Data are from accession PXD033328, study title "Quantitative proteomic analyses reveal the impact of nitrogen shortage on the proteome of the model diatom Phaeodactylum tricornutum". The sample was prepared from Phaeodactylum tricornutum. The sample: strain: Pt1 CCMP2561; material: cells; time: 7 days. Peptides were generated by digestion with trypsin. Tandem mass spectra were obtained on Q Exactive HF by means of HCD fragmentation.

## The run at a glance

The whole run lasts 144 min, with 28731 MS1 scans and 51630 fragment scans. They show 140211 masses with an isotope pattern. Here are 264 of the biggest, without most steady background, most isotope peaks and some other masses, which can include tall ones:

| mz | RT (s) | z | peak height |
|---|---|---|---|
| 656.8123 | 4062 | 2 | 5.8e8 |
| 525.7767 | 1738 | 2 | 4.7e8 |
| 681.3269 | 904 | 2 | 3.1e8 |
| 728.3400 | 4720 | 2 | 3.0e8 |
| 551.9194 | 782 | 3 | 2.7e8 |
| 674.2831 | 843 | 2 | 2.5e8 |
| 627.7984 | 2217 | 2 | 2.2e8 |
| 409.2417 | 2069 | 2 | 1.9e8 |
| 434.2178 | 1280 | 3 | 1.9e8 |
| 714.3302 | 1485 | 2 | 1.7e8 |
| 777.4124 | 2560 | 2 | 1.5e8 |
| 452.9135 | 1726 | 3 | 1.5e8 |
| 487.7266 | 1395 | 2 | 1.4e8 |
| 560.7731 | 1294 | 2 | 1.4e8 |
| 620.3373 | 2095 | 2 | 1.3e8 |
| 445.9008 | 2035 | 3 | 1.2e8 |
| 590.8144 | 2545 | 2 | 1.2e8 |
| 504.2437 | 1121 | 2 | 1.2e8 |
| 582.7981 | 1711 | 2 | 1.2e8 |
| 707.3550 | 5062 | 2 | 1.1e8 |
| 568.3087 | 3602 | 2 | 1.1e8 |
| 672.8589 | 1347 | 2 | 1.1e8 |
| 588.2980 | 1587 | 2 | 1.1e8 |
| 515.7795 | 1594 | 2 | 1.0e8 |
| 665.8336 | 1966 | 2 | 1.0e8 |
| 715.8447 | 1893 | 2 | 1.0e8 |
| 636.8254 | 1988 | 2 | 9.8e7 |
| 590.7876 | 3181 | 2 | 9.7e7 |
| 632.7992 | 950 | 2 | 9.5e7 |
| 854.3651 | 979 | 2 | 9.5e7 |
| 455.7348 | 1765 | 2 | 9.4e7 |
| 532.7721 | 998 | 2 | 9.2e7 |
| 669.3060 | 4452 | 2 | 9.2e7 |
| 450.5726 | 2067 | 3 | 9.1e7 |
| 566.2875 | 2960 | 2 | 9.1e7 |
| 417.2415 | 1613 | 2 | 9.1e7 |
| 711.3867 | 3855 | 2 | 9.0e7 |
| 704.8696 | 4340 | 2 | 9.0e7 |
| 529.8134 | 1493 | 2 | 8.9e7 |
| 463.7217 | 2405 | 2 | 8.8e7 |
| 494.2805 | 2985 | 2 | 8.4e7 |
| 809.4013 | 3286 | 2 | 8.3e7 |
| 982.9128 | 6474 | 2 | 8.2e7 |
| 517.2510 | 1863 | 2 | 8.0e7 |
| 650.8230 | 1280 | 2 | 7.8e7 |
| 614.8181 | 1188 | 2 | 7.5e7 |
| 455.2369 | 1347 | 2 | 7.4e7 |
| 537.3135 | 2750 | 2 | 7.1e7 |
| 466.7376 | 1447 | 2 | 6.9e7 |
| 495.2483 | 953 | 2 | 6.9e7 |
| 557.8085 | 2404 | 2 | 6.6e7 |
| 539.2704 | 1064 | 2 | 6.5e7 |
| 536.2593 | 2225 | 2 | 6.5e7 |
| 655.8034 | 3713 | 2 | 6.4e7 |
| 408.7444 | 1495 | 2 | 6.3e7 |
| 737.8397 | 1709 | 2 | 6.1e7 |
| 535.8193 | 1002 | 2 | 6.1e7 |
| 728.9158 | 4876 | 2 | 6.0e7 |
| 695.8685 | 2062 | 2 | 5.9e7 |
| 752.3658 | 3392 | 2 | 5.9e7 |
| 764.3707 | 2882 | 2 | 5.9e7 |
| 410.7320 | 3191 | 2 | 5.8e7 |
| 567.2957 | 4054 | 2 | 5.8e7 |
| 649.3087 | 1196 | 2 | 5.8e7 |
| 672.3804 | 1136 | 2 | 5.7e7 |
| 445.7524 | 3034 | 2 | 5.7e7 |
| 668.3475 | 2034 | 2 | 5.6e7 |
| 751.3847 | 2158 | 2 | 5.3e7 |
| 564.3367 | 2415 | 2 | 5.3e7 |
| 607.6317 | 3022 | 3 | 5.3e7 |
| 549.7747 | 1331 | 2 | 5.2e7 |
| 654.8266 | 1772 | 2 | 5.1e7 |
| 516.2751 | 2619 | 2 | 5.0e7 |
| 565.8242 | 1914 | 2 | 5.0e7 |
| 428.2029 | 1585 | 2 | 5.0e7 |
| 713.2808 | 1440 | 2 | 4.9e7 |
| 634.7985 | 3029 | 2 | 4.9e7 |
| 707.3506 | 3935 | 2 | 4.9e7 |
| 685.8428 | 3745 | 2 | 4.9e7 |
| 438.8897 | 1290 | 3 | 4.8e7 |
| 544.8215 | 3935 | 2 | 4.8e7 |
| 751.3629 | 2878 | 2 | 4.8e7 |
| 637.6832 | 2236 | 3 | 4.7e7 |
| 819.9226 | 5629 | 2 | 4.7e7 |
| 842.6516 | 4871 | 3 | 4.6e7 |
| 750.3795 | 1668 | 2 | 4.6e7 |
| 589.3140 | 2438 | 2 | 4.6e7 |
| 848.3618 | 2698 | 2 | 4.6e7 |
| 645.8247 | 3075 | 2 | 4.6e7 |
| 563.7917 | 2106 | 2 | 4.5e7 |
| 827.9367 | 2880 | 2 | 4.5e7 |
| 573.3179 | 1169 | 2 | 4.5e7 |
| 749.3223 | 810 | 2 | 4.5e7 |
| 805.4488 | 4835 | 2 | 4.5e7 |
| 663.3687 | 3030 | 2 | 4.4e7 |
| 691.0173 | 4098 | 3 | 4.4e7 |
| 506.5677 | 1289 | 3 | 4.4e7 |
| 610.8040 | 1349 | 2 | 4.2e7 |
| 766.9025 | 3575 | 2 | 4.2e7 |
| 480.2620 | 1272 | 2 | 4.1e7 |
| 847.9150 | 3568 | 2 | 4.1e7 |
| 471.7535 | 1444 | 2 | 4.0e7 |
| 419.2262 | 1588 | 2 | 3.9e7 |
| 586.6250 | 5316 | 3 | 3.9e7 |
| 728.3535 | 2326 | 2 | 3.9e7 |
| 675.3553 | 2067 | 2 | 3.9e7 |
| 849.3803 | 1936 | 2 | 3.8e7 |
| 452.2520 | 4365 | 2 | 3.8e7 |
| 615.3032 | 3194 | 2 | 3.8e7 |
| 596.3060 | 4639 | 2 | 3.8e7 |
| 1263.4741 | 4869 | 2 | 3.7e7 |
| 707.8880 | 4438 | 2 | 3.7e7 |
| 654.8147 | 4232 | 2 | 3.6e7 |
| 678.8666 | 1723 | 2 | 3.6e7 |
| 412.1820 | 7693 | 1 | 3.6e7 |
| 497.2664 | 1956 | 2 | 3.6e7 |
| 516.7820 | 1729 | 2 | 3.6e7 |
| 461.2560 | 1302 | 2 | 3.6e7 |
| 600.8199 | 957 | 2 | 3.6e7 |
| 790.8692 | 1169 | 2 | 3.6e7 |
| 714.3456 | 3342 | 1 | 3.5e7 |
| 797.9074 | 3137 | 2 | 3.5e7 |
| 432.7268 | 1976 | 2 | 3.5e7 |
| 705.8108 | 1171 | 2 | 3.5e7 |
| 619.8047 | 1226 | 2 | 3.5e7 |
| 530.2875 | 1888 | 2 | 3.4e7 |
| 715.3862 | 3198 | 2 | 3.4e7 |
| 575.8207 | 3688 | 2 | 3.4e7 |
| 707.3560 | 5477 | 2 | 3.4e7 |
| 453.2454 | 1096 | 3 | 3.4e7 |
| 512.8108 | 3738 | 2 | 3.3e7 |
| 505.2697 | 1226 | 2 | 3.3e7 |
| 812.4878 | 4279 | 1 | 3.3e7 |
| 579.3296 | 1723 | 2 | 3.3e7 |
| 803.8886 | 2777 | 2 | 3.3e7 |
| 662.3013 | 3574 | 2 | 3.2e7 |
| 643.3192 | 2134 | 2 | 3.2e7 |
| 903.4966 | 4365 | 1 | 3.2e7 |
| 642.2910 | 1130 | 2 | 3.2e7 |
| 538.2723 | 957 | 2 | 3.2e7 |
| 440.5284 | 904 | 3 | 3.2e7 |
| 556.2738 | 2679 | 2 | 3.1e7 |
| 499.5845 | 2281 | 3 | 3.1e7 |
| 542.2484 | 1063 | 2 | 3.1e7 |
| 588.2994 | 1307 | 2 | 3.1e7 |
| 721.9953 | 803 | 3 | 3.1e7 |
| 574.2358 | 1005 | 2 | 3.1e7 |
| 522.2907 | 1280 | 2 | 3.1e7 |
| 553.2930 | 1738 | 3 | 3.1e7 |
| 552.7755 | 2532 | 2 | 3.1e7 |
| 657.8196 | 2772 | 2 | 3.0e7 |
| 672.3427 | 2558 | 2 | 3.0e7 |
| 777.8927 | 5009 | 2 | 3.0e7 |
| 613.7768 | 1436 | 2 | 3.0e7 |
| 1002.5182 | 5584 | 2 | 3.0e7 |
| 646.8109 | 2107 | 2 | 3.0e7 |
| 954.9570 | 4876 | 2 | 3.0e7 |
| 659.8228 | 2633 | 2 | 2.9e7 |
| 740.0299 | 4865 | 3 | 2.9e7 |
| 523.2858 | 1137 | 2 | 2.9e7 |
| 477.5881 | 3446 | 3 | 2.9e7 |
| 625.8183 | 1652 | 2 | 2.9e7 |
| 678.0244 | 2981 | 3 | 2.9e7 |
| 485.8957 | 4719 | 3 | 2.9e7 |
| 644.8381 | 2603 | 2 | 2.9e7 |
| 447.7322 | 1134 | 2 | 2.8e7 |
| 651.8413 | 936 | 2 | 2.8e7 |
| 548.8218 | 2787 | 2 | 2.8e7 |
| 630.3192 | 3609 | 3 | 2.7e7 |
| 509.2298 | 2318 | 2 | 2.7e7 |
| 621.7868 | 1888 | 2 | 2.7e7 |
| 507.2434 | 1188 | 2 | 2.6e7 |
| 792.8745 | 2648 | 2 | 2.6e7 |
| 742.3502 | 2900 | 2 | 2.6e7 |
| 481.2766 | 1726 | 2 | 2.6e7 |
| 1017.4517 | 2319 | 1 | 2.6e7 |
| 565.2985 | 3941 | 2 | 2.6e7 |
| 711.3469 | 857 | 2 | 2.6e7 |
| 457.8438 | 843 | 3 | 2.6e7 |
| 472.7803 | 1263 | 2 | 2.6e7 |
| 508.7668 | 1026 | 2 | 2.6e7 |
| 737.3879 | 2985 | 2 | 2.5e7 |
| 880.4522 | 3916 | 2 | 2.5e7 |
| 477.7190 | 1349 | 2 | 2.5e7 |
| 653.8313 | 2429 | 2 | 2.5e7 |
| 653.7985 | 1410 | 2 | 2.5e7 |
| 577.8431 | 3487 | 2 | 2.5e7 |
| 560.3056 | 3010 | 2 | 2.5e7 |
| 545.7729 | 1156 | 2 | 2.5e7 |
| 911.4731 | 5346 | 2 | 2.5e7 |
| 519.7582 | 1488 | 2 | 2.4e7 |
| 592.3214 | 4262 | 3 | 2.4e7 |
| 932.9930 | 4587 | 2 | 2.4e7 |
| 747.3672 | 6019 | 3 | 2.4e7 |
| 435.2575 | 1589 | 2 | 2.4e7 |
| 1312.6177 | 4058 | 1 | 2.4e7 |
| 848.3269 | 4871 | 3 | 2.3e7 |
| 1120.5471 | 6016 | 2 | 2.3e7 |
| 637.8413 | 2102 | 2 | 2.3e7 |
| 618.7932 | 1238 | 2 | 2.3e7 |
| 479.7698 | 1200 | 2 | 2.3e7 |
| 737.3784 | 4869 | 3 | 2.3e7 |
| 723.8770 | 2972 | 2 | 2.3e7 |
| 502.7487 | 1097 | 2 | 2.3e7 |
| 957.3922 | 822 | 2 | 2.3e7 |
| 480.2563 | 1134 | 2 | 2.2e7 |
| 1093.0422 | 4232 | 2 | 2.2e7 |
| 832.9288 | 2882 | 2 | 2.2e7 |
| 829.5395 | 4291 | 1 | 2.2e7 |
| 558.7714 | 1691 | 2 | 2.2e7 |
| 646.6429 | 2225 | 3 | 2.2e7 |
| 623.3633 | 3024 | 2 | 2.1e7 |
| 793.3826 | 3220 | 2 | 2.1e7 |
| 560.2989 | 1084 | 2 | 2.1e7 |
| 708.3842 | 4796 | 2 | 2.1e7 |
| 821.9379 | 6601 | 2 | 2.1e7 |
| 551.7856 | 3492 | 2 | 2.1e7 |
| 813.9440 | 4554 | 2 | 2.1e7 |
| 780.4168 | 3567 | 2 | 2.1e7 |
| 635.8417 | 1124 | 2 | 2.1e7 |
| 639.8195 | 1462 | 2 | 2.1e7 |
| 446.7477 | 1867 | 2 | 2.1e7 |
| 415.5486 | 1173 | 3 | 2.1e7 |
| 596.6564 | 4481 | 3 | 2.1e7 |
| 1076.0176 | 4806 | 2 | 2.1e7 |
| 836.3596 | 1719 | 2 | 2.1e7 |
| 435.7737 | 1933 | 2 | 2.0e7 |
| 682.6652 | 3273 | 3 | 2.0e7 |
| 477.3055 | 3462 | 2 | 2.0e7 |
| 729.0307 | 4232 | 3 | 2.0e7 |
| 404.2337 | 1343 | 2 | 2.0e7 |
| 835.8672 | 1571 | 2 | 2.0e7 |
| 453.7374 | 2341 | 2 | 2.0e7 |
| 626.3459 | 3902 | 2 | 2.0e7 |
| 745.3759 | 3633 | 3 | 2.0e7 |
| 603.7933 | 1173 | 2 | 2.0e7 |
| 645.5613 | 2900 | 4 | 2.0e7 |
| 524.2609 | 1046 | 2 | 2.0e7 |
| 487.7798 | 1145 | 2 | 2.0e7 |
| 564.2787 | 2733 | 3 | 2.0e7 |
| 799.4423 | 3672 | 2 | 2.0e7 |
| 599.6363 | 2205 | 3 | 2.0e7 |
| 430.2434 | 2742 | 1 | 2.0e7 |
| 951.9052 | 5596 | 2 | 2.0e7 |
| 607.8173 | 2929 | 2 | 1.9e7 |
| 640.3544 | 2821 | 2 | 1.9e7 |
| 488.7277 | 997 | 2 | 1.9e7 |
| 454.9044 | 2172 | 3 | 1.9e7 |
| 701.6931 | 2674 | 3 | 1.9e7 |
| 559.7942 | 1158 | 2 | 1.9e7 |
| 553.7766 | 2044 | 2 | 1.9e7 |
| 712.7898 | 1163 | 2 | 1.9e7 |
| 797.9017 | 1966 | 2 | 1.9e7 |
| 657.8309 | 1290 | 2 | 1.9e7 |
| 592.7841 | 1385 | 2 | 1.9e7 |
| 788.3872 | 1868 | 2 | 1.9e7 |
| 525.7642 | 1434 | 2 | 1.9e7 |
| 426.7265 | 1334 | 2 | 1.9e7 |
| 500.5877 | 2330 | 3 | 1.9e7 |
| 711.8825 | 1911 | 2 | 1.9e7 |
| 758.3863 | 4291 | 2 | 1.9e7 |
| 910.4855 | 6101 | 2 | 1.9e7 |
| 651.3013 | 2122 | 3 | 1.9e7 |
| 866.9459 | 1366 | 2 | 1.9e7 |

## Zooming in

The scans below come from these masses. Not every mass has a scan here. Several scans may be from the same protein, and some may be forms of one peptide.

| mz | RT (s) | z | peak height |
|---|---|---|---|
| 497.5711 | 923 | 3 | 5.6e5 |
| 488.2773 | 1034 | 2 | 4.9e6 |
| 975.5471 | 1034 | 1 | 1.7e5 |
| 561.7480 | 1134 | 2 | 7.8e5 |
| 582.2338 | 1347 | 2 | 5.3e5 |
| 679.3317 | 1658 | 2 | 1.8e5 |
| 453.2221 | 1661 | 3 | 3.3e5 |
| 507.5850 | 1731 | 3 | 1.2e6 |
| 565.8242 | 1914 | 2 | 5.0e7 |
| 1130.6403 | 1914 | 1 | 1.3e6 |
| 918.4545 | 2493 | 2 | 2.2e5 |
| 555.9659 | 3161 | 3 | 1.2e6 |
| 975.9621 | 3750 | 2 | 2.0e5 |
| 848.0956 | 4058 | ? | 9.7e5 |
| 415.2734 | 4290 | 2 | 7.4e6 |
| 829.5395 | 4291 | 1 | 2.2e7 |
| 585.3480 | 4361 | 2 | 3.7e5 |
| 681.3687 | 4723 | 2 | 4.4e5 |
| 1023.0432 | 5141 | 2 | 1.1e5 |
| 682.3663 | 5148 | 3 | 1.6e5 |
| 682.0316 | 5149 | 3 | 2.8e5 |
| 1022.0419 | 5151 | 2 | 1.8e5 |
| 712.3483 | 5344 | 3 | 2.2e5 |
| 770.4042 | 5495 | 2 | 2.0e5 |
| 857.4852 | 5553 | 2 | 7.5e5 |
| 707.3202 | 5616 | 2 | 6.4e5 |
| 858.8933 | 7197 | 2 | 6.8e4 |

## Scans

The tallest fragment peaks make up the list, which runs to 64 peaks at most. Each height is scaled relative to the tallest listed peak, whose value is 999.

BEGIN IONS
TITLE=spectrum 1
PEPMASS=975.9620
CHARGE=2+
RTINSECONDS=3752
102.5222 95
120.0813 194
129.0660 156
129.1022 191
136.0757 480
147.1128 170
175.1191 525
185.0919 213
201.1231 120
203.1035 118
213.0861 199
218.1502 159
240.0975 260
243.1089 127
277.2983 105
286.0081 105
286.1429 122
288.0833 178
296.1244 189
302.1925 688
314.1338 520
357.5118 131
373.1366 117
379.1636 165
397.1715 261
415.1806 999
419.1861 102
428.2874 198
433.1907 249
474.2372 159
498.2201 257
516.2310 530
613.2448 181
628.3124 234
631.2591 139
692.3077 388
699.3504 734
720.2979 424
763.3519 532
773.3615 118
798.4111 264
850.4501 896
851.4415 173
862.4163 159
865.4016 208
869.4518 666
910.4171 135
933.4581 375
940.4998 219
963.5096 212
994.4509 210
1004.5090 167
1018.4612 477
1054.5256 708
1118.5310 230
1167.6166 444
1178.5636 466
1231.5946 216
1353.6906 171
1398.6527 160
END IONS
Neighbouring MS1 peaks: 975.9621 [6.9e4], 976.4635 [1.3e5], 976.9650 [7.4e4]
Matched peaks: 175.1191 is y1 +R, 474.2372 is y4 +NQG, 692.3077 is y6 +AM[Oxidation], 763.3519 is y7 +A, 862.4163 is y8 +V, 933.4581 is y9 +A, 1004.5090 is y10 +A, 1118.5310 is y11 +N, 1231.5946 is y12 +L, 433.1907 is b4, 720.2979 is b7 +TDA, 1018.4612 is b10 +LNA, 628.3124 is y6-CH4SO, 699.3504 is y7-CH4SO, 869.4518 is y9-CH4SO, 1167.6166 is y12-CH4SO, 213.0861 is b2-H2O, 314.1338 is b3-H2O, 415.1806 is b4-H2O, 516.2310 is b5-H2O, 631.2591 is b6-H2O, 203.1035 is a2
Rank 1: [Acetyl]-STTTTDALNAAVAAM[Oxidation]NQGR (0.99)
From: Uncharacterized protein (PHATR_44054, B5Y576)

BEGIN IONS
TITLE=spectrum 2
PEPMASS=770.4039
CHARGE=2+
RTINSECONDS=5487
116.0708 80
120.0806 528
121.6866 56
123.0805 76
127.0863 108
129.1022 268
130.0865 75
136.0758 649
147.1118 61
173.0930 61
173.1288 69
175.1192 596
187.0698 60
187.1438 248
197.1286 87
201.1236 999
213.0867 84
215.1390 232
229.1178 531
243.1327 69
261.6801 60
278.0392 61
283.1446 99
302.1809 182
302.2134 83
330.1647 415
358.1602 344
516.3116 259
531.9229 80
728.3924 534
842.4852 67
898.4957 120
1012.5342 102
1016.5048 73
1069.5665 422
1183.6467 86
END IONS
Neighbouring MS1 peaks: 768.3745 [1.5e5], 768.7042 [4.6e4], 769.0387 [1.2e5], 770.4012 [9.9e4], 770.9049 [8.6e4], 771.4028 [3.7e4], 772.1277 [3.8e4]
Matched peaks: 175.1192 is y1 +R, 516.3116 is y4 +IID, 728.3924 is y6 +PD, 898.4957 is y8 +GL, 1012.5342 is y9 +N, 1069.5665 is y10 +G, 229.1178 is b2 +DI, 358.1602 is b3 +E, 201.1236 is a2, 330.1647 is a3, 213.0867 is internal-PD, 215.1390 is internal-IE-CO, 243.1327 is internal-IE
Rank 1: DIELGNGLPDIIDR (0.99)
From: Methyltransferase (PTTT1_LOCUS47753, A0A8J9X895)

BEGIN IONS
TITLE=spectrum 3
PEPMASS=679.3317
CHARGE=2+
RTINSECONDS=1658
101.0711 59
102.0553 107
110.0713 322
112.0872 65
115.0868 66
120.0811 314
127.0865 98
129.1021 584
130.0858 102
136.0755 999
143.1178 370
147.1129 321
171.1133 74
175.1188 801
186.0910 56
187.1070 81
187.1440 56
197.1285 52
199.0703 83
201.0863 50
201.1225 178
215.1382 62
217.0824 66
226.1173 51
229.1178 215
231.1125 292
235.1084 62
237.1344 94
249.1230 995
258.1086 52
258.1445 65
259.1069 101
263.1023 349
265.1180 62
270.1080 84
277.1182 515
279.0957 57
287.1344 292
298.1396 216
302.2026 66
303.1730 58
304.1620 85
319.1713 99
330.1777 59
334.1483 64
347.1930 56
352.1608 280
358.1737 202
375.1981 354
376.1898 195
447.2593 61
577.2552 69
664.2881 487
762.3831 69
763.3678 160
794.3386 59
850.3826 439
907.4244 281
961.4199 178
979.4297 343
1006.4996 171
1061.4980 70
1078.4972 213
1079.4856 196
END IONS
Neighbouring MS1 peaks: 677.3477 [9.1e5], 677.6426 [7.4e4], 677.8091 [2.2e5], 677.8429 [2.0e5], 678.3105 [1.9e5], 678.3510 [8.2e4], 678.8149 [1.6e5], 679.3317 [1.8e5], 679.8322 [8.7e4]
Matched peaks: 175.1188 is y1 +R, 319.1713 is y3 +GS, 794.3386 is y7, 907.4244 is y8 +I, 1006.4996 is y9 +V, 352.1608 is b3 +DVH, 334.1483 is b3-H2O, 1078.4972 is b10-H2O, 187.1070 is a2, 110.0713 is Imm-H, 112.0872 is Imm-R-NH3
Rank 1: DVHVIC[Carbamidomethyl]VTDGSR (0.90)
From: Malic enzyme (ME1, B7FRZ7)

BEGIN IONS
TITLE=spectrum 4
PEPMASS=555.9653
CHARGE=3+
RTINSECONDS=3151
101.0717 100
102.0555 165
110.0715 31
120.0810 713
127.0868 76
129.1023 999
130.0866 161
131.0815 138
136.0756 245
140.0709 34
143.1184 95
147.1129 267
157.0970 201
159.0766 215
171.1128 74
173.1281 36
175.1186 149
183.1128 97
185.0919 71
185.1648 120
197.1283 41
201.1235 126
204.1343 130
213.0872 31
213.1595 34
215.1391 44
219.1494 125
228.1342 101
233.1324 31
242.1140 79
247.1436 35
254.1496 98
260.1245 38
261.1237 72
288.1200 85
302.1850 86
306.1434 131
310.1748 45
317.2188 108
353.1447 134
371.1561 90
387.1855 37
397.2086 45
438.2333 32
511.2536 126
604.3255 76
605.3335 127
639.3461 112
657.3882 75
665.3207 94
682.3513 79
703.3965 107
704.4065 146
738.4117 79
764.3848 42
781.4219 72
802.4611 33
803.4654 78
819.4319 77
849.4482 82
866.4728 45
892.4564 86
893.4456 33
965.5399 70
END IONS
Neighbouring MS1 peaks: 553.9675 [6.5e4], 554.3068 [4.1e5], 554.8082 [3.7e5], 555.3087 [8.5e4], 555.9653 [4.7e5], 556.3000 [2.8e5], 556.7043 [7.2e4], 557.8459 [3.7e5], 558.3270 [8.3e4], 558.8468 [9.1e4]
Matched peaks: -
Rank 1: unidentified

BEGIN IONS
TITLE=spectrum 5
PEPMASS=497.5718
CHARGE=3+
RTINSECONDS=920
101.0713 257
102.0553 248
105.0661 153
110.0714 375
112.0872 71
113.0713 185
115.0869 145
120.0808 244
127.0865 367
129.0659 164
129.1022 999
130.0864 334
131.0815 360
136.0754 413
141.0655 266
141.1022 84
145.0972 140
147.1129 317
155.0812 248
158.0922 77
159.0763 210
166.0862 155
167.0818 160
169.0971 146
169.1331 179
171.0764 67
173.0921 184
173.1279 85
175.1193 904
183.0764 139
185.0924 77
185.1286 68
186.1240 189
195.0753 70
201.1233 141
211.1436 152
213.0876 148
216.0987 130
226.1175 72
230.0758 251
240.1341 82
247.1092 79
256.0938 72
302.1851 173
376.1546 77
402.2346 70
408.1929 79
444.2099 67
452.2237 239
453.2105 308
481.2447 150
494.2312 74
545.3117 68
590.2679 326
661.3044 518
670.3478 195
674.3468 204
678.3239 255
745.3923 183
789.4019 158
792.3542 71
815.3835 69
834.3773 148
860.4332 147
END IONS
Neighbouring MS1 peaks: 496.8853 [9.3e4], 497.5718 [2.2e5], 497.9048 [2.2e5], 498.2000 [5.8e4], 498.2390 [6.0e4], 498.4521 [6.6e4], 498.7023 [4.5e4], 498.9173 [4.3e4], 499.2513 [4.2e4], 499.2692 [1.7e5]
Matched peaks: -
Rank 1: none found

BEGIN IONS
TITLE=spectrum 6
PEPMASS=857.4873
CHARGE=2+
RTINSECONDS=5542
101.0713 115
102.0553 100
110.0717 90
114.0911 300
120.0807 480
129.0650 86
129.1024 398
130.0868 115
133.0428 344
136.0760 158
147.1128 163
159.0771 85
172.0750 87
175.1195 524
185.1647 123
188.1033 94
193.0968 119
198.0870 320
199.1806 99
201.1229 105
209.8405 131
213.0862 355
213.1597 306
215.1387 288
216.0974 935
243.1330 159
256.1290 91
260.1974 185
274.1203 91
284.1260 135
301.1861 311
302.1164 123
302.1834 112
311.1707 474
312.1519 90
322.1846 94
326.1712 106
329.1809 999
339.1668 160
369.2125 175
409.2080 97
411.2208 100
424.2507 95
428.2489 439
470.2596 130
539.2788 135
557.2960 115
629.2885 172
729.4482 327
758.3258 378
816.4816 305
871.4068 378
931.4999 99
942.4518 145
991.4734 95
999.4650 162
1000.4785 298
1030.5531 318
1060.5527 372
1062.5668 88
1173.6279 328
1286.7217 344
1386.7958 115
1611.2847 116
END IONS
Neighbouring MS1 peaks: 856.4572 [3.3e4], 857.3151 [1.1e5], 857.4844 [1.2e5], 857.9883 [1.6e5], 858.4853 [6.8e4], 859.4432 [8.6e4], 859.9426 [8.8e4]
Matched peaks: 147.1128 is y1 +K, 260.1974 is y2 +L, 729.4482 is y7, 816.4816 is y8 +S, 931.4999 is y9 +D, 1060.5527 is y10 +E, 1173.6279 is y11 +L, 1286.7217 is y12 +L, 216.0974 is b2 +NT, 329.1809 is b3 +L, 428.2489 is b4 +V, 129.1024 is y1-H2O, 130.0868 is y1-NH3, 198.0870 is b2-H2O, 311.1707 is b3-H2O, 312.1519 is b3-NH3, 411.2208 is b4-NH3, 188.1033 is a2, 301.1861 is a3, 159.0771 is internal-SA, 185.1647 is internal-LV-CO, 213.1597 is internal-LV, 215.1387 is internal-TL, 243.1330 is internal-LE, 256.1290 is internal-PSA, 470.2596 is internal-PSATL, 102.0553 is Imm-E
Rank 1: NTLVLLEDSPSATLLK (0.99)
From: Uncharacterized protein (PHATR_44054, B5Y576)

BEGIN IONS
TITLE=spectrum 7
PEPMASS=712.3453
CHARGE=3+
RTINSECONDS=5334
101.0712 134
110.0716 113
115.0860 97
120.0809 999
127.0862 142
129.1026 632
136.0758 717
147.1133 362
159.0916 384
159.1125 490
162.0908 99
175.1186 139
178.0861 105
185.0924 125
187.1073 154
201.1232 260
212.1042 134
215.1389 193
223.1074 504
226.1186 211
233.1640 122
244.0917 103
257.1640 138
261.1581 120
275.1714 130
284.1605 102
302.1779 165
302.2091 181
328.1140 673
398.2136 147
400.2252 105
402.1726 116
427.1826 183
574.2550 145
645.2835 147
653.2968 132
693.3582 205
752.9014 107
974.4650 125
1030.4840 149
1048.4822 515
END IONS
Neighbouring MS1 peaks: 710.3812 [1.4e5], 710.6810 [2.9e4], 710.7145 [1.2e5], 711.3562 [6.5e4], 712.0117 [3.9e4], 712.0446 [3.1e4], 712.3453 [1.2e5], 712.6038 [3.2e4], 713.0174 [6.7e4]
Matched peaks: 147.1133 is y1 +K, 261.1581 is y2 +N, 398.2136 is y3 +H, 1048.4822 is y8, 328.1140 is b3 +DPD, 427.1826 is b4 +V, 574.2550 is b5 +F, 645.2835 is b6 +A, 129.1026 is y1-H2O, 1030.4840 is y8-H2O, 185.0924 is a2, 226.1186 is internal-PQ, 101.0712 is Imm-Q, 110.0716 is Imm-H, 120.0809 is Imm-F, 136.0758 is Imm-Y
Rank 1: DPDVFATQVIPQYFDHNK as its M+1 isotope (0.90)
From: HSF-type DNA-binding domain-containing protein (PHATRDRAFT_42824, B7FPP2)

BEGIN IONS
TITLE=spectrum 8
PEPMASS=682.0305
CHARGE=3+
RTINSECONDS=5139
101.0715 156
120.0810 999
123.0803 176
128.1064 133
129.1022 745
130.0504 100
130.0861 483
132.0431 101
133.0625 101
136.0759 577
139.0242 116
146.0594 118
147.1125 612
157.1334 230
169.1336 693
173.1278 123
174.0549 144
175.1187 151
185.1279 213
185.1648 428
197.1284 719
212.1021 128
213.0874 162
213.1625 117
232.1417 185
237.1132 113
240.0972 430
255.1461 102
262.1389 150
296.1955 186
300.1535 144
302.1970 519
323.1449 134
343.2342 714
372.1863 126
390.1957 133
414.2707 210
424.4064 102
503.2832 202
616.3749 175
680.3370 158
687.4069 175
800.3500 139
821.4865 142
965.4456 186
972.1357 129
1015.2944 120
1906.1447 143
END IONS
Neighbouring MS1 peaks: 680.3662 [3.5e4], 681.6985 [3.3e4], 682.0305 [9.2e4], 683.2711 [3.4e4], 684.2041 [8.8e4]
Matched peaks: 147.1125 is y1 +K, 262.1389 is y2 +D, 390.1957 is y3 +Q, 503.2832 is y4 +L, 616.3749 is y5 +L, 687.4069 is y6 +A, 213.1625 is b2 +VL, 129.1022 is y1-H2O, 130.0861 is y1-NH3, 372.1863 is y3-H2O, 185.1648 is a2, 296.1955 is internal-PVV, 101.0715 is Imm-Q, 120.0810 is Imm-F
Rank 1: VLPVVFDAGTNNEALLQDK as its M+1 isotope (0.85); another sequence or form (0.15)
From: Malic enzyme (ME1, B7FRZ7)

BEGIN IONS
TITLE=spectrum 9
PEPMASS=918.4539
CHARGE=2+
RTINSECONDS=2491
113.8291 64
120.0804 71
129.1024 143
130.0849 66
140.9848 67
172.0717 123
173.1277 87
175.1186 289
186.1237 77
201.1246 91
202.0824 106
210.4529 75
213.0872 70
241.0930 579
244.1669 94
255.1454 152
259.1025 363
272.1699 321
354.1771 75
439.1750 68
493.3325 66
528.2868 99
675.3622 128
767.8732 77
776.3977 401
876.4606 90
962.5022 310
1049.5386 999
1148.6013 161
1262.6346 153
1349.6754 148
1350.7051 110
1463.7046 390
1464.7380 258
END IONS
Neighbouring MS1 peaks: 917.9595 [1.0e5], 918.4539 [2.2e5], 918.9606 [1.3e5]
Matched peaks: 175.1186 is y1 +R, 272.1699 is y2 +P, 528.2868 is y4 +QQ, 675.3622 is y5 +F, 776.3977 is y6 +T, 962.5022 is y8 +SV, 1049.5386 is y9 +S, 1148.6013 is y10 +V, 1262.6346 is y11 +N, 1349.6754 is y12 +S, 1463.7046 is y13 +N, 172.0717 is b2 +GN, 259.1025 is b3 +S, 255.1454 is y2-NH3, 241.0930 is b3-H2O, 354.1771 is b4-H2O, 173.1277 is internal-SI-CO, 201.1246 is internal-SI, 202.0824 is internal-NS, 120.0804 is Imm-F
Rank 1: GNSINSNVSSVTFQQPR as its M+1 isotope (0.99)
From: HSF-type DNA-binding domain-containing protein (PHATRDRAFT_42824, B7FPP2)

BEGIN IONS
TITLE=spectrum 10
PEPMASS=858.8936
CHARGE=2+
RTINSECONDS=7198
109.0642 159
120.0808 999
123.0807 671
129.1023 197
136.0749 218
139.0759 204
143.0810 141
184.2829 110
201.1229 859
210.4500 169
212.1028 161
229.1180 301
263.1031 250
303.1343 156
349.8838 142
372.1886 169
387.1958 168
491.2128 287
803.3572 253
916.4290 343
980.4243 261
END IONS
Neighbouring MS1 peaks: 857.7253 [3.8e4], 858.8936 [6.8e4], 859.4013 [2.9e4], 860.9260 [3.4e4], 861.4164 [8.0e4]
Matched peaks: 980.4243 is y8, 229.1180 is b2 +DI, 491.2128 is b4 +FD, 387.1958 is y3-CH4SO, 803.3572 is y7-CH4SO, 201.1229 is a2, 263.1031 is internal-FD, 120.0808 is Imm-F
Rank 1: DIFDFVLSDVDM[Oxidation]ER (0.60); another sequence or form (0.40)
From: NADP-dependent oxidoreductase domain-containing protein (PTTT1_LOCUS34891, A0A8J9SDE7), if the peptide is right

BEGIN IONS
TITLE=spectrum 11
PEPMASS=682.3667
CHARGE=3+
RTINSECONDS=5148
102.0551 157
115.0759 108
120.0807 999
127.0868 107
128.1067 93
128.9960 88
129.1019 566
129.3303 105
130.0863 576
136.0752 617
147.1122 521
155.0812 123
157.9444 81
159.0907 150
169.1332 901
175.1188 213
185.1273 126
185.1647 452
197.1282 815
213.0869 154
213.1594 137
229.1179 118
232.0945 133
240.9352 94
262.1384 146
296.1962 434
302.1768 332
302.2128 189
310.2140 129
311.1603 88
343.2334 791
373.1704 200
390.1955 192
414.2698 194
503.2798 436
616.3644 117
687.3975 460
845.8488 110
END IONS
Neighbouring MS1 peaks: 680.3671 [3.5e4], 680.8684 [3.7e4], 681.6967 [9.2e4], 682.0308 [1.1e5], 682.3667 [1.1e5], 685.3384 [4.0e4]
Matched peaks: 147.1122 is y1 +K, 262.1384 is y2 +D, 390.1955 is y3 +Q, 503.2798 is y4 +L, 616.3644 is y5 +L, 687.3975 is y6 +A, 213.1594 is b2 +VL, 310.2140 is b3 +P, 129.1019 is y1-H2O, 130.0863 is y1-NH3, 373.1704 is y3-NH3, 185.1647 is a2, 296.1962 is internal-PVV, 102.0551 is Imm-E, 120.0807 is Imm-F
Rank 1: VLPVVFDAGTNNEALLQDK as its M+2 isotope (0.90)
From: Malic enzyme (ME1, B7FRZ7)

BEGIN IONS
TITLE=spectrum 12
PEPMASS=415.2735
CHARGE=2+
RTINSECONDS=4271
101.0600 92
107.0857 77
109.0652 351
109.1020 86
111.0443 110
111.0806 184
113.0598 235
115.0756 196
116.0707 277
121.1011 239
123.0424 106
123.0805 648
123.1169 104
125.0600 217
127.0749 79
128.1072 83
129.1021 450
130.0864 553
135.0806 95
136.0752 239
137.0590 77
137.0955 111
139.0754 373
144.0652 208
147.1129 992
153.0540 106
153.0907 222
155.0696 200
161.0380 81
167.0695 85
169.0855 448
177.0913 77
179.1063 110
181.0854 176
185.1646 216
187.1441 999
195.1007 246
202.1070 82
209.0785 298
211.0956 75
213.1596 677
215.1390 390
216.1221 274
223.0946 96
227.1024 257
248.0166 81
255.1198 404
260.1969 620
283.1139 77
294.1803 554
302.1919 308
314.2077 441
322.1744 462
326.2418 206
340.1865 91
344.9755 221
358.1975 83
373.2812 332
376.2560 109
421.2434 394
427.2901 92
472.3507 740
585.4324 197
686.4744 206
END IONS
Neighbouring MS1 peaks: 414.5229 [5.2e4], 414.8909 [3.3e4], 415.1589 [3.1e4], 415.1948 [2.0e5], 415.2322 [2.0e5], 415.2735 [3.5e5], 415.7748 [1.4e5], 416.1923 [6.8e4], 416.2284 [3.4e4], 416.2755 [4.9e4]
Matched peaks: 147.1129 is y1 +K, 260.1969 is y2 +I, 373.2812 is y3 +L, 472.3507 is y4 +V, 585.4324 is y5 +I, 686.4744 is y6 +T, 144.0652 is b1 +[Acetyl]-T, 358.1975 is b3 +TI, 129.1021 is y1-H2O, 130.0864 is y1-NH3, 227.1024 is b2-H2O, 340.1865 is b3-H2O, 116.0707 is a1, 314.2077 is internal-TIV, 326.2418 is internal-IVL, 427.2901 is internal-TIVL
Rank 1: [Acetyl]-TTIVLIK (0.99)
From: N-terminal histone linker H1 (PHATRDRAFT_44318, B7FTP2)

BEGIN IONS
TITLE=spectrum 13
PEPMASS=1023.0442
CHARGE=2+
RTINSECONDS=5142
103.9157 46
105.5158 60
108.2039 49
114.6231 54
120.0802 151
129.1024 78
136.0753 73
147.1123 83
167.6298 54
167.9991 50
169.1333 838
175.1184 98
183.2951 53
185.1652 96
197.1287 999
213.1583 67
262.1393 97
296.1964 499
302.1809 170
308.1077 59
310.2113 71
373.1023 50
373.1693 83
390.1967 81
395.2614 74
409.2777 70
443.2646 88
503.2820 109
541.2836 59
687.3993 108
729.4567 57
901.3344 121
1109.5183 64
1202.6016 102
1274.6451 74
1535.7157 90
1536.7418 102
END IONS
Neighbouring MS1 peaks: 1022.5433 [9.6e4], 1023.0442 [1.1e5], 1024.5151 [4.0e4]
Matched peaks: 147.1123 is y1 +K, 262.1393 is y2 +D, 390.1967 is y3 +Q, 503.2820 is y4 +L, 687.3993 is y6 +AL, 1202.6016 is y11, 1535.7157 is y14 +FDA, 213.1583 is b2 +VL, 310.2113 is b3 +P, 409.2777 is b4 +V, 129.1024 is y1-H2O, 373.1693 is y3-NH3, 185.1652 is a2, 296.1964 is internal-PVV, 443.2646 is internal-PVVF, 120.0802 is Imm-F
Rank 1: VLPVVFDAGTNNEALLQDK as its M+2 isotope (0.99)
From: Malic enzyme (ME1, B7FRZ7)

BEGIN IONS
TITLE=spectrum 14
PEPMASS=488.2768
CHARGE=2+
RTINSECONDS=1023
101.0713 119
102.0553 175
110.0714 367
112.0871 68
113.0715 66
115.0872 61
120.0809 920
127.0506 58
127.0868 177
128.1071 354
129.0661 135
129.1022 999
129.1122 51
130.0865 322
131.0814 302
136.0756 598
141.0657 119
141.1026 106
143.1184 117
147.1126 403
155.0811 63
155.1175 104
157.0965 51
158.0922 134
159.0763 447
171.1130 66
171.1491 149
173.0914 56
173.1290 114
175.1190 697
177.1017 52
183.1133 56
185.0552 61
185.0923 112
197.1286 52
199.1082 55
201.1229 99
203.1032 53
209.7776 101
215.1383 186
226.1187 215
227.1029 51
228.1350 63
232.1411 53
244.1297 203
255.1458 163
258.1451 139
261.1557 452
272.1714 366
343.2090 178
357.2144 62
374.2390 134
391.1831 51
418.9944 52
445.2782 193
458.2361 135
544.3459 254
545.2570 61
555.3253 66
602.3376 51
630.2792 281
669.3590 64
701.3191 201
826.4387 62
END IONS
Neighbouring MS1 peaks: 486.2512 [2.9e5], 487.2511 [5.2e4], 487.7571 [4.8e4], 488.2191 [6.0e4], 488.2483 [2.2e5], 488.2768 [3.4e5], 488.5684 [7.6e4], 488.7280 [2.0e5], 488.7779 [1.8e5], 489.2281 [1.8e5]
Matched peaks: 147.1126 is y1 +K, 261.1557 is y2 +N, 374.2390 is y3 +I, 445.2782 is y4 +A, 544.3459 is y5 +V, 159.0763 is b2 +TG, 129.1022 is y1-H2O, 130.0865 is y1-NH3, 244.1297 is y2-NH3, 357.2144 is y3-NH3, 141.0657 is b2-H2O, 131.0814 is a2
Rank 1: TGSSVVAINK (0.99)
From: N-terminal histone linker H1 (PHATRDRAFT_44318, B7FTP2)

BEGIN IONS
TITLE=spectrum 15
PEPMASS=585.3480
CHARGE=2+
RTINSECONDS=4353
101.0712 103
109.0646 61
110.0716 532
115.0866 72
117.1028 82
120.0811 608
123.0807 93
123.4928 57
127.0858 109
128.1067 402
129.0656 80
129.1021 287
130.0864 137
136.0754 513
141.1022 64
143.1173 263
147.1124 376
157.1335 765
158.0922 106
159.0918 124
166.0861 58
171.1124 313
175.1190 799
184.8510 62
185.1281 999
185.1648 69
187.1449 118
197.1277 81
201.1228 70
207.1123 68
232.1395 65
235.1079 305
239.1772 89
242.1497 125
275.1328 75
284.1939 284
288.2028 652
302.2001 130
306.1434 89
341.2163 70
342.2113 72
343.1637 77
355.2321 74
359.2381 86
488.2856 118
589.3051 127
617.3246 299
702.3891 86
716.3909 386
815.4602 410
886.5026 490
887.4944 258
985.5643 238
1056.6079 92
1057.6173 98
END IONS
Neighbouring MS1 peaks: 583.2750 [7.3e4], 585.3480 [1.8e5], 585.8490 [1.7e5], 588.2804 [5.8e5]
Matched peaks: 175.1190 is y1 +R, 288.2028 is y2 +L, 359.2381 is y3 +A, 488.2856 is y4 +E, 617.3246 is y5 +E, 716.3909 is y6 +V, 815.4602 is y7 +V, 886.5026 is y8 +A, 985.5643 is y9 +V, 1056.6079 is y10 +A, 185.1281 is b2 +IA, 284.1939 is b3 +V, 355.2321 is b4 +A, 158.0922 is y1-NH3, 342.2113 is y3-NH3, 157.1335 is a2, 143.1173 is internal-AV-CO, 171.1124 is internal-AV, 242.1497 is internal-AVA, 341.2163 is internal-AVAV, 1057.6173 is y10 iso1
Rank 1: IAVAVVEEALR (0.99)
From: Malic enzyme (ME1, B7FRZ7)

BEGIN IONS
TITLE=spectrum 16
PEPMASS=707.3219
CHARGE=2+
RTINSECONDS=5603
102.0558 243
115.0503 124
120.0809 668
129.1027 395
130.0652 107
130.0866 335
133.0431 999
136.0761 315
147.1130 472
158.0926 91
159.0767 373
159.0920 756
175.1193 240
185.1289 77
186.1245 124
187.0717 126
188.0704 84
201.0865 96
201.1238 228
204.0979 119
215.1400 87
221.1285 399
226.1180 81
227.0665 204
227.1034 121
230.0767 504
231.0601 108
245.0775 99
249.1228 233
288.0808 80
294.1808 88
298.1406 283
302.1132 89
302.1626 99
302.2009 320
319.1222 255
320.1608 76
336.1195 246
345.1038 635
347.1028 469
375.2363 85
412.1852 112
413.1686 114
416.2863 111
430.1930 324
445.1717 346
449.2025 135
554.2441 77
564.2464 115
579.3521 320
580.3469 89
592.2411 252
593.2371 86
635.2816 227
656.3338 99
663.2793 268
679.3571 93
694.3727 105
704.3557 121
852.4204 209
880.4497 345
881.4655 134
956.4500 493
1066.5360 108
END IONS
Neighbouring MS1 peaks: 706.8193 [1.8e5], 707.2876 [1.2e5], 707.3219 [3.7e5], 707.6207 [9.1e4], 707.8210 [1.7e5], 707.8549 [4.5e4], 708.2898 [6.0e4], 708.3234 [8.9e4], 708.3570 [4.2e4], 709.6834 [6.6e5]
Matched peaks: 147.1130 is y1 +K, 416.2863 is y4 +GLV, 579.3521 is y5 +Y, 694.3727 is y6 +D, 880.4497 is y7 +W, 1066.5360 is y8 +W, 187.0717 is b2 +DA, 347.1028 is b3 +C[Carbamidomethyl], 129.1027 is y1-H2O, 130.0866 is y1-NH3, 159.0767 is a2, 336.1195 is internal-DYG, 449.2025 is internal-DYGL, 133.0431 is Imm-C(cam), 136.0761 is Imm-Y, 159.0920 is Imm-W
Rank 1: DAC[Carbamidomethyl]WWDYGLVK as its M+1 isotope (0.99)
From: Uncharacterized protein (PHATR_44054, B5Y576)

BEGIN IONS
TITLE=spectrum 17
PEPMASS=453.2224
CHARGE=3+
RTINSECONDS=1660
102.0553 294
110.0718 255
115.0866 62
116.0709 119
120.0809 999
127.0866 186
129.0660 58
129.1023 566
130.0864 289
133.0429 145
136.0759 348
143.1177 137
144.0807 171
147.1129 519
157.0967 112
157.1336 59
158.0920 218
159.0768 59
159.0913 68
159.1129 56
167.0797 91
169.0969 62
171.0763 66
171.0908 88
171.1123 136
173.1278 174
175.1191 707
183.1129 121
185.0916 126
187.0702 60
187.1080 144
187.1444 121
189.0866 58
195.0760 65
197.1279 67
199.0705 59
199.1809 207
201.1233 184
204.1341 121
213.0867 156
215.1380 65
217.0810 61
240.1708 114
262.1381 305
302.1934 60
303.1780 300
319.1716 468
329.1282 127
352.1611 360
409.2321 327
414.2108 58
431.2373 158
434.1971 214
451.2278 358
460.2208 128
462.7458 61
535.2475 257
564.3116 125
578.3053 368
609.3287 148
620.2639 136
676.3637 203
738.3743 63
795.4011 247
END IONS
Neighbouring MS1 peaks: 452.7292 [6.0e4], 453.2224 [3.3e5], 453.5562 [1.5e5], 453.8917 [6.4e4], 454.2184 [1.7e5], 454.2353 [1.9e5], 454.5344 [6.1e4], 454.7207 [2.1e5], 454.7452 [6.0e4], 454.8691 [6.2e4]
Same neutral mass as scan 3, at another charge and at about the same time. The peaks in common include that scan's b3, y1 and y3.
Matched peaks: 175.1191 is y1 +R, 319.1716 is y3 +GS, 434.1971 is y4 +D, 535.2475 is y5 +T, 352.1611 is b3 +DVH, 451.2278 is b4 +V, 564.3116 is b5 +I, 158.0920 is y1-NH3, 187.1080 is a2, 110.0718 is Imm-H, 133.0429 is Imm-C(cam)
Rank 1: DVHVIC[Carbamidomethyl]VTDGSR (0.99)
From: Malic enzyme (ME1, B7FRZ7)

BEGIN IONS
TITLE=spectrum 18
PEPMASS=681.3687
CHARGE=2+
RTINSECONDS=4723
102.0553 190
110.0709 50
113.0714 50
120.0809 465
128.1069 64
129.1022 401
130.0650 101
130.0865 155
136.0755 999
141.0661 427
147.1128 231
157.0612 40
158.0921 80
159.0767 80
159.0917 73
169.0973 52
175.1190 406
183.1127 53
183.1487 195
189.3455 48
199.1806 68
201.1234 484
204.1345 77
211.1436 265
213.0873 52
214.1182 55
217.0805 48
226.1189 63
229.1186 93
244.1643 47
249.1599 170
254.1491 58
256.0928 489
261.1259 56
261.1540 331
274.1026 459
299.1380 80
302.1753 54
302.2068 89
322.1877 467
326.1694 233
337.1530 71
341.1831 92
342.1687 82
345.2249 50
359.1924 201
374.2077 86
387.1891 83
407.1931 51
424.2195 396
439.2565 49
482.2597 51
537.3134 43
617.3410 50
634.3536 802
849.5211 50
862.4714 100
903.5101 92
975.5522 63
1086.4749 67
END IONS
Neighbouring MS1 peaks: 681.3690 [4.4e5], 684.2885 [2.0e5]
Matched peaks: 147.1128 is y1 +K, 261.1540 is y2 +N, 424.2195 is y3 +Y, 537.3134 is y4 +L, 634.3536 is y5 +P, 862.4714 is y7 +LD, 975.5522 is y8 +L, 159.0767 is b2 +GT, 274.1026 is b3 +D, 387.1891 is b4 +I, 129.1022 is y1-H2O, 130.0865 is y1-NH3, 407.1931 is y3-NH3, 617.3410 is y5-NH3, 141.0661 is b2-H2O, 256.0928 is b3-H2O, 482.2597 is b5-H2O, 359.1924 is a4, 183.1487 is internal-PL-CO, 201.1234 is internal-DI-CO, 211.1436 is internal-PL, 213.0873 is internal-DP, 217.0805 is internal-TD, 229.1186 is internal-DI, 326.1694 is internal-LDP, 374.2077 is internal-PLY, 439.2565 is internal-LLDP, 136.0755 is Imm-Y
Rank 1: GTDILLDPLYNK (0.99)
From: Malic enzyme (ME1, B7FRZ7)

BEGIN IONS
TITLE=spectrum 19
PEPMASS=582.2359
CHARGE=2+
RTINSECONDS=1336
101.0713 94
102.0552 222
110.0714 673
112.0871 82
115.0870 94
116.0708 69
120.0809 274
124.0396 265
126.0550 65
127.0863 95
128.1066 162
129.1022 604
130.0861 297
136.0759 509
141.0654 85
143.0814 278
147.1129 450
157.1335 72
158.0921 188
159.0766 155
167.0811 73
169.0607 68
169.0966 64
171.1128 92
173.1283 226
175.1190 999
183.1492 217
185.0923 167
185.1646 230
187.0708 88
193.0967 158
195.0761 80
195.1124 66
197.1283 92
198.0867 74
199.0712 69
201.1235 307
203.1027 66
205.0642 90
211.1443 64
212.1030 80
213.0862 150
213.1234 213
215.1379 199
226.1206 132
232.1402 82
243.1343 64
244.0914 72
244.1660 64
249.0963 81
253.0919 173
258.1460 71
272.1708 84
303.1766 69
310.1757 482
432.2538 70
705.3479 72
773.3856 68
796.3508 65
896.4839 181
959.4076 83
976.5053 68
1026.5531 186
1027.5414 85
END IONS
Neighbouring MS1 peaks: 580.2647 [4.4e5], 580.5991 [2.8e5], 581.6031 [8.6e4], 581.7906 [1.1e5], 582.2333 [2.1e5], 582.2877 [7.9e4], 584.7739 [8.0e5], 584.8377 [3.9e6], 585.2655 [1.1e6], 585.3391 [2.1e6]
Matched peaks: -
Rank 1: not identified

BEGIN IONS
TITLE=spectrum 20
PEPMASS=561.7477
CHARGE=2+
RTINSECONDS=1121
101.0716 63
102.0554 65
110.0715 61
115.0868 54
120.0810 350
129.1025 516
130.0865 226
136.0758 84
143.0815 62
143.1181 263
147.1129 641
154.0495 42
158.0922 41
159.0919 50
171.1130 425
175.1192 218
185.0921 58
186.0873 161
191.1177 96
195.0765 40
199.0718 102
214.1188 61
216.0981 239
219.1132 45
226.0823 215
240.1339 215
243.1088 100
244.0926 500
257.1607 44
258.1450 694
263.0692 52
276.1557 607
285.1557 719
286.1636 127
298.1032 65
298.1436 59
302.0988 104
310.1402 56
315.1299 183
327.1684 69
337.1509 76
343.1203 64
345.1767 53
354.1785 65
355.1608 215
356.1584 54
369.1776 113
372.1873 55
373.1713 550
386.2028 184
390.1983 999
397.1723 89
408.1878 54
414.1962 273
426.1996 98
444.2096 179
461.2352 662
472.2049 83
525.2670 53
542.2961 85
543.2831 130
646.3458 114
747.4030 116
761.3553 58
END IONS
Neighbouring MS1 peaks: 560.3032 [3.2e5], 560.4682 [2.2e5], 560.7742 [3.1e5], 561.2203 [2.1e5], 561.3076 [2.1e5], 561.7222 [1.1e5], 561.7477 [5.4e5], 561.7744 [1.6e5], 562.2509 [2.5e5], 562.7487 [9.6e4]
Matched peaks: 147.1129 is y1 +K, 761.3553 is y7, 263.0692 is b2 +M[Oxidation]D, 129.1025 is y1-H2O, 130.0865 is y1-NH3, 199.0718 is b2-CH4SO, 101.0716 is Imm-Q, 159.0919 is Imm-W
Rank 1: M[Oxidation]DVDGGQAWK (0.55); another sequence or form (0.45)
From: Uncharacterized protein (PHATR_44054, B5Y576), if the peptide is right

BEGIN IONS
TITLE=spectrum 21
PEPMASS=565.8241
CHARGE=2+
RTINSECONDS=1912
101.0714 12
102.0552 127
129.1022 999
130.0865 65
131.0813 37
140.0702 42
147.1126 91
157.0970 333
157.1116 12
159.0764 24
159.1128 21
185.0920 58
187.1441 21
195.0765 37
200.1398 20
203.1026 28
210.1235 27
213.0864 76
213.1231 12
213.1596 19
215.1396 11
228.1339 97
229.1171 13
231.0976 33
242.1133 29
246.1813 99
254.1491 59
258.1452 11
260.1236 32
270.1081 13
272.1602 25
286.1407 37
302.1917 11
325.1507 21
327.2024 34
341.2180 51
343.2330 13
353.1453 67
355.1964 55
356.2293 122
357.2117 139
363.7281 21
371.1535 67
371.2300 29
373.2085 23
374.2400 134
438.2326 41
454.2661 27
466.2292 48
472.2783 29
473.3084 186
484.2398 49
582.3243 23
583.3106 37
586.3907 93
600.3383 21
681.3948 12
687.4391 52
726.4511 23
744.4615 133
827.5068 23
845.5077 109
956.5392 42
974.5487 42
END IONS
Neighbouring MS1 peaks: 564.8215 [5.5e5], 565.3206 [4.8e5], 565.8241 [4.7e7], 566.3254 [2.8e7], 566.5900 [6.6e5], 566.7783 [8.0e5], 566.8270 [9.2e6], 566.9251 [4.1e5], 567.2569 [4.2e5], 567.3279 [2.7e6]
Matched peaks: 147.1126 is y1 +K, 246.1813 is y2 +V, 374.2400 is y3 +Q, 473.3084 is y4 +V, 586.3907 is y5 +L, 687.4391 is y6 +T, 744.4615 is y7 +G, 845.5077 is y8 +T, 974.5487 is y9 +E, 157.0970 is b2 +GV, 286.1407 is b3 +E, 130.0865 is y1-NH3, 356.2293 is y3-H2O, 357.2117 is y3-NH3, 726.4511 is y7-H2O, 363.7281 is y7-H2O^2+, 956.5392 is y9-H2O, 129.1022 is a2, 258.1452 is a3, 131.0813 is internal-TG-CO, 159.0764 is internal-TG, 187.1441 is internal-TL-CO, 200.1398 is internal-VQ-CO, 203.1026 is internal-ET-CO, 213.0864 is internal-ET-H2O, 213.1596 is internal-LV, 215.1396 is internal-TL, 228.1339 is internal-VQ, 229.1171 is internal-VE, 231.0976 is internal-ET, 242.1133 is internal-TGT-H2O, 254.1491 is internal-GTL-H2O, 260.1236 is internal-TGT, 272.1602 is internal-GTL, 327.2024 is internal-VQV, 341.2180 is internal-LVQ, 371.2300 is internal-GTLV, 373.2085 is internal-TGTL, 101.0714 is Imm-Q, 102.0552 is Imm-E
Rank 1: GVETGTLVQVK (0.99)
From: N-terminal histone linker H1 (PHATRDRAFT_44318, B7FTP2)

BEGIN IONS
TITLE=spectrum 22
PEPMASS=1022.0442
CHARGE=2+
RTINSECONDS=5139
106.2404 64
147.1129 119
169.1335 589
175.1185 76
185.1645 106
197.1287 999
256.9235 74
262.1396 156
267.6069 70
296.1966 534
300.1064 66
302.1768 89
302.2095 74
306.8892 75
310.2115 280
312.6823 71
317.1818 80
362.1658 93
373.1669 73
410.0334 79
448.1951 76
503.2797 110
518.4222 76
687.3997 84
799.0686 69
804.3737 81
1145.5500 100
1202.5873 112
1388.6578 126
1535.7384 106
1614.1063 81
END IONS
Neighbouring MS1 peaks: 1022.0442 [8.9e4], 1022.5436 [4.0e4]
Matched peaks: 147.1129 is y1 +K, 262.1396 is y2 +D, 503.2797 is y4 +LQ, 687.3997 is y6 +AL, 1202.5873 is y11, 1388.6578 is y13 +DA, 1535.7384 is y14 +F, 310.2115 is b3 +VLP, 373.1669 is y3-NH3, 185.1645 is a2, 296.1966 is internal-PVV
Rank 1: VLPVVFDAGTNNEALLQDK (0.90)
From: Malic enzyme (ME1, B7FRZ7)

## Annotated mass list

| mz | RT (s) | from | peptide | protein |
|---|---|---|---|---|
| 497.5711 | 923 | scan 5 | unlabelled | - |
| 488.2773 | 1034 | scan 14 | TGSSVVAINK | N-terminal histone linker H1 (B7FTP2) |
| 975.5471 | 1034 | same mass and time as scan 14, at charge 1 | TGSSVVAINK | N-terminal histone linker H1 (B7FTP2) |
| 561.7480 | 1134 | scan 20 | M[Oxidation]DVDGGQAWK (uncertain) | Uncharacterized protein (B5Y576), if the peptide is right |
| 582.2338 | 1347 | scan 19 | unlabelled | - |
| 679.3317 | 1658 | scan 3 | DVHVIC[Carbamidomethyl]VTDGSR | ME1 |
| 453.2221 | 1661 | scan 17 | DVHVIC[Carbamidomethyl]VTDGSR | ME1 |
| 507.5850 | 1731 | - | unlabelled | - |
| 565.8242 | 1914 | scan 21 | GVETGTLVQVK | N-terminal histone linker H1 (B7FTP2) |
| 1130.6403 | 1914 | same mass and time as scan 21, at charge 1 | GVETGTLVQVK | N-terminal histone linker H1 (B7FTP2) |
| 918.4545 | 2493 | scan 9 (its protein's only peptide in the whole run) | GNSINSNVSSVTFQQPR as its M+1 isotope | HSF-type DNA-binding domain-containing protein (B7FPP2) (rests on one peptide) |
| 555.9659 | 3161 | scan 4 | unlabelled | - |
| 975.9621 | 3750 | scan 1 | [Acetyl]-STTTTDALNAAVAAM[Oxidation]NQGR | Uncharacterized protein (B5Y576) |
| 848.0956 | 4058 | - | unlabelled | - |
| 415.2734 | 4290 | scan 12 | [Acetyl]-TTIVLIK | N-terminal histone linker H1 (B7FTP2) |
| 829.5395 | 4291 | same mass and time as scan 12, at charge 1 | [Acetyl]-TTIVLIK | N-terminal histone linker H1 (B7FTP2) |
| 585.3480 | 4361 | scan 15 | IAVAVVEEALR | ME1 |
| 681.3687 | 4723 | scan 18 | GTDILLDPLYNK | ME1 |
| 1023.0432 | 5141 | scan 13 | VLPVVFDAGTNNEALLQDK as its M+2 isotope | ME1 |
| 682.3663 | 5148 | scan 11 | VLPVVFDAGTNNEALLQDK as its M+2 isotope | ME1 |
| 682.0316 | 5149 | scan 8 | VLPVVFDAGTNNEALLQDK as its M+1 isotope | ME1 |
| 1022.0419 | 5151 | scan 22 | VLPVVFDAGTNNEALLQDK | ME1 |
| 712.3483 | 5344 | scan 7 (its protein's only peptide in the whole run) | DPDVFATQVIPQYFDHNK as its M+1 isotope | HSF-type DNA-binding domain-containing protein (B7FPP2) (rests on one peptide) |
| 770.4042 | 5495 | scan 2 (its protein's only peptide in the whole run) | DIELGNGLPDIIDR | Methyltransferase (A0A8J9X895) (rests on one peptide) |
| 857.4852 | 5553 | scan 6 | NTLVLLEDSPSATLLK | Uncharacterized protein (B5Y576) |
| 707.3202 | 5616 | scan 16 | DAC[Carbamidomethyl]WWDYGLVK as its M+1 isotope | Uncharacterized protein (B5Y576) |
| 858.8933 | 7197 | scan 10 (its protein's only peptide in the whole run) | DIFDFVLSDVDM[Oxidation]ER (uncertain) | NADP-dependent oxidoreductase domain-containing protein (A0A8J9SDE7), if the peptide is right (rests on one peptide) |

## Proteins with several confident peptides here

- Scans 1, 6 and 16: 3 peptides of Uncharacterized protein (PHATR_44054, B5Y576). These scans cover residues 2-20, 357-367 and 372-387 of its 548 residues. Scan 20 may belong here too.
- Scans 3, 8, 11, 13, 15, 17, 18 and 22: 4 peptides of Malic enzyme (ME1, B7FRZ7). These scans cover residues 88-99, 217-228, 261-279 and 589-599 of its 638 residues.
- Scans 7 and 9: 2 peptides of HSF-type DNA-binding domain-containing protein (PHATRDRAFT_42824, B7FPP2). These scans cover residues 94-111 and 277-293 of its 460 residues.
- Scans 12, 14 and 21: 3 peptides of N-terminal histone linker H1 (PHATRDRAFT_44318, B7FTP2). These scans cover residues 2-8, 18-27 and 49-59 of its 150 residues.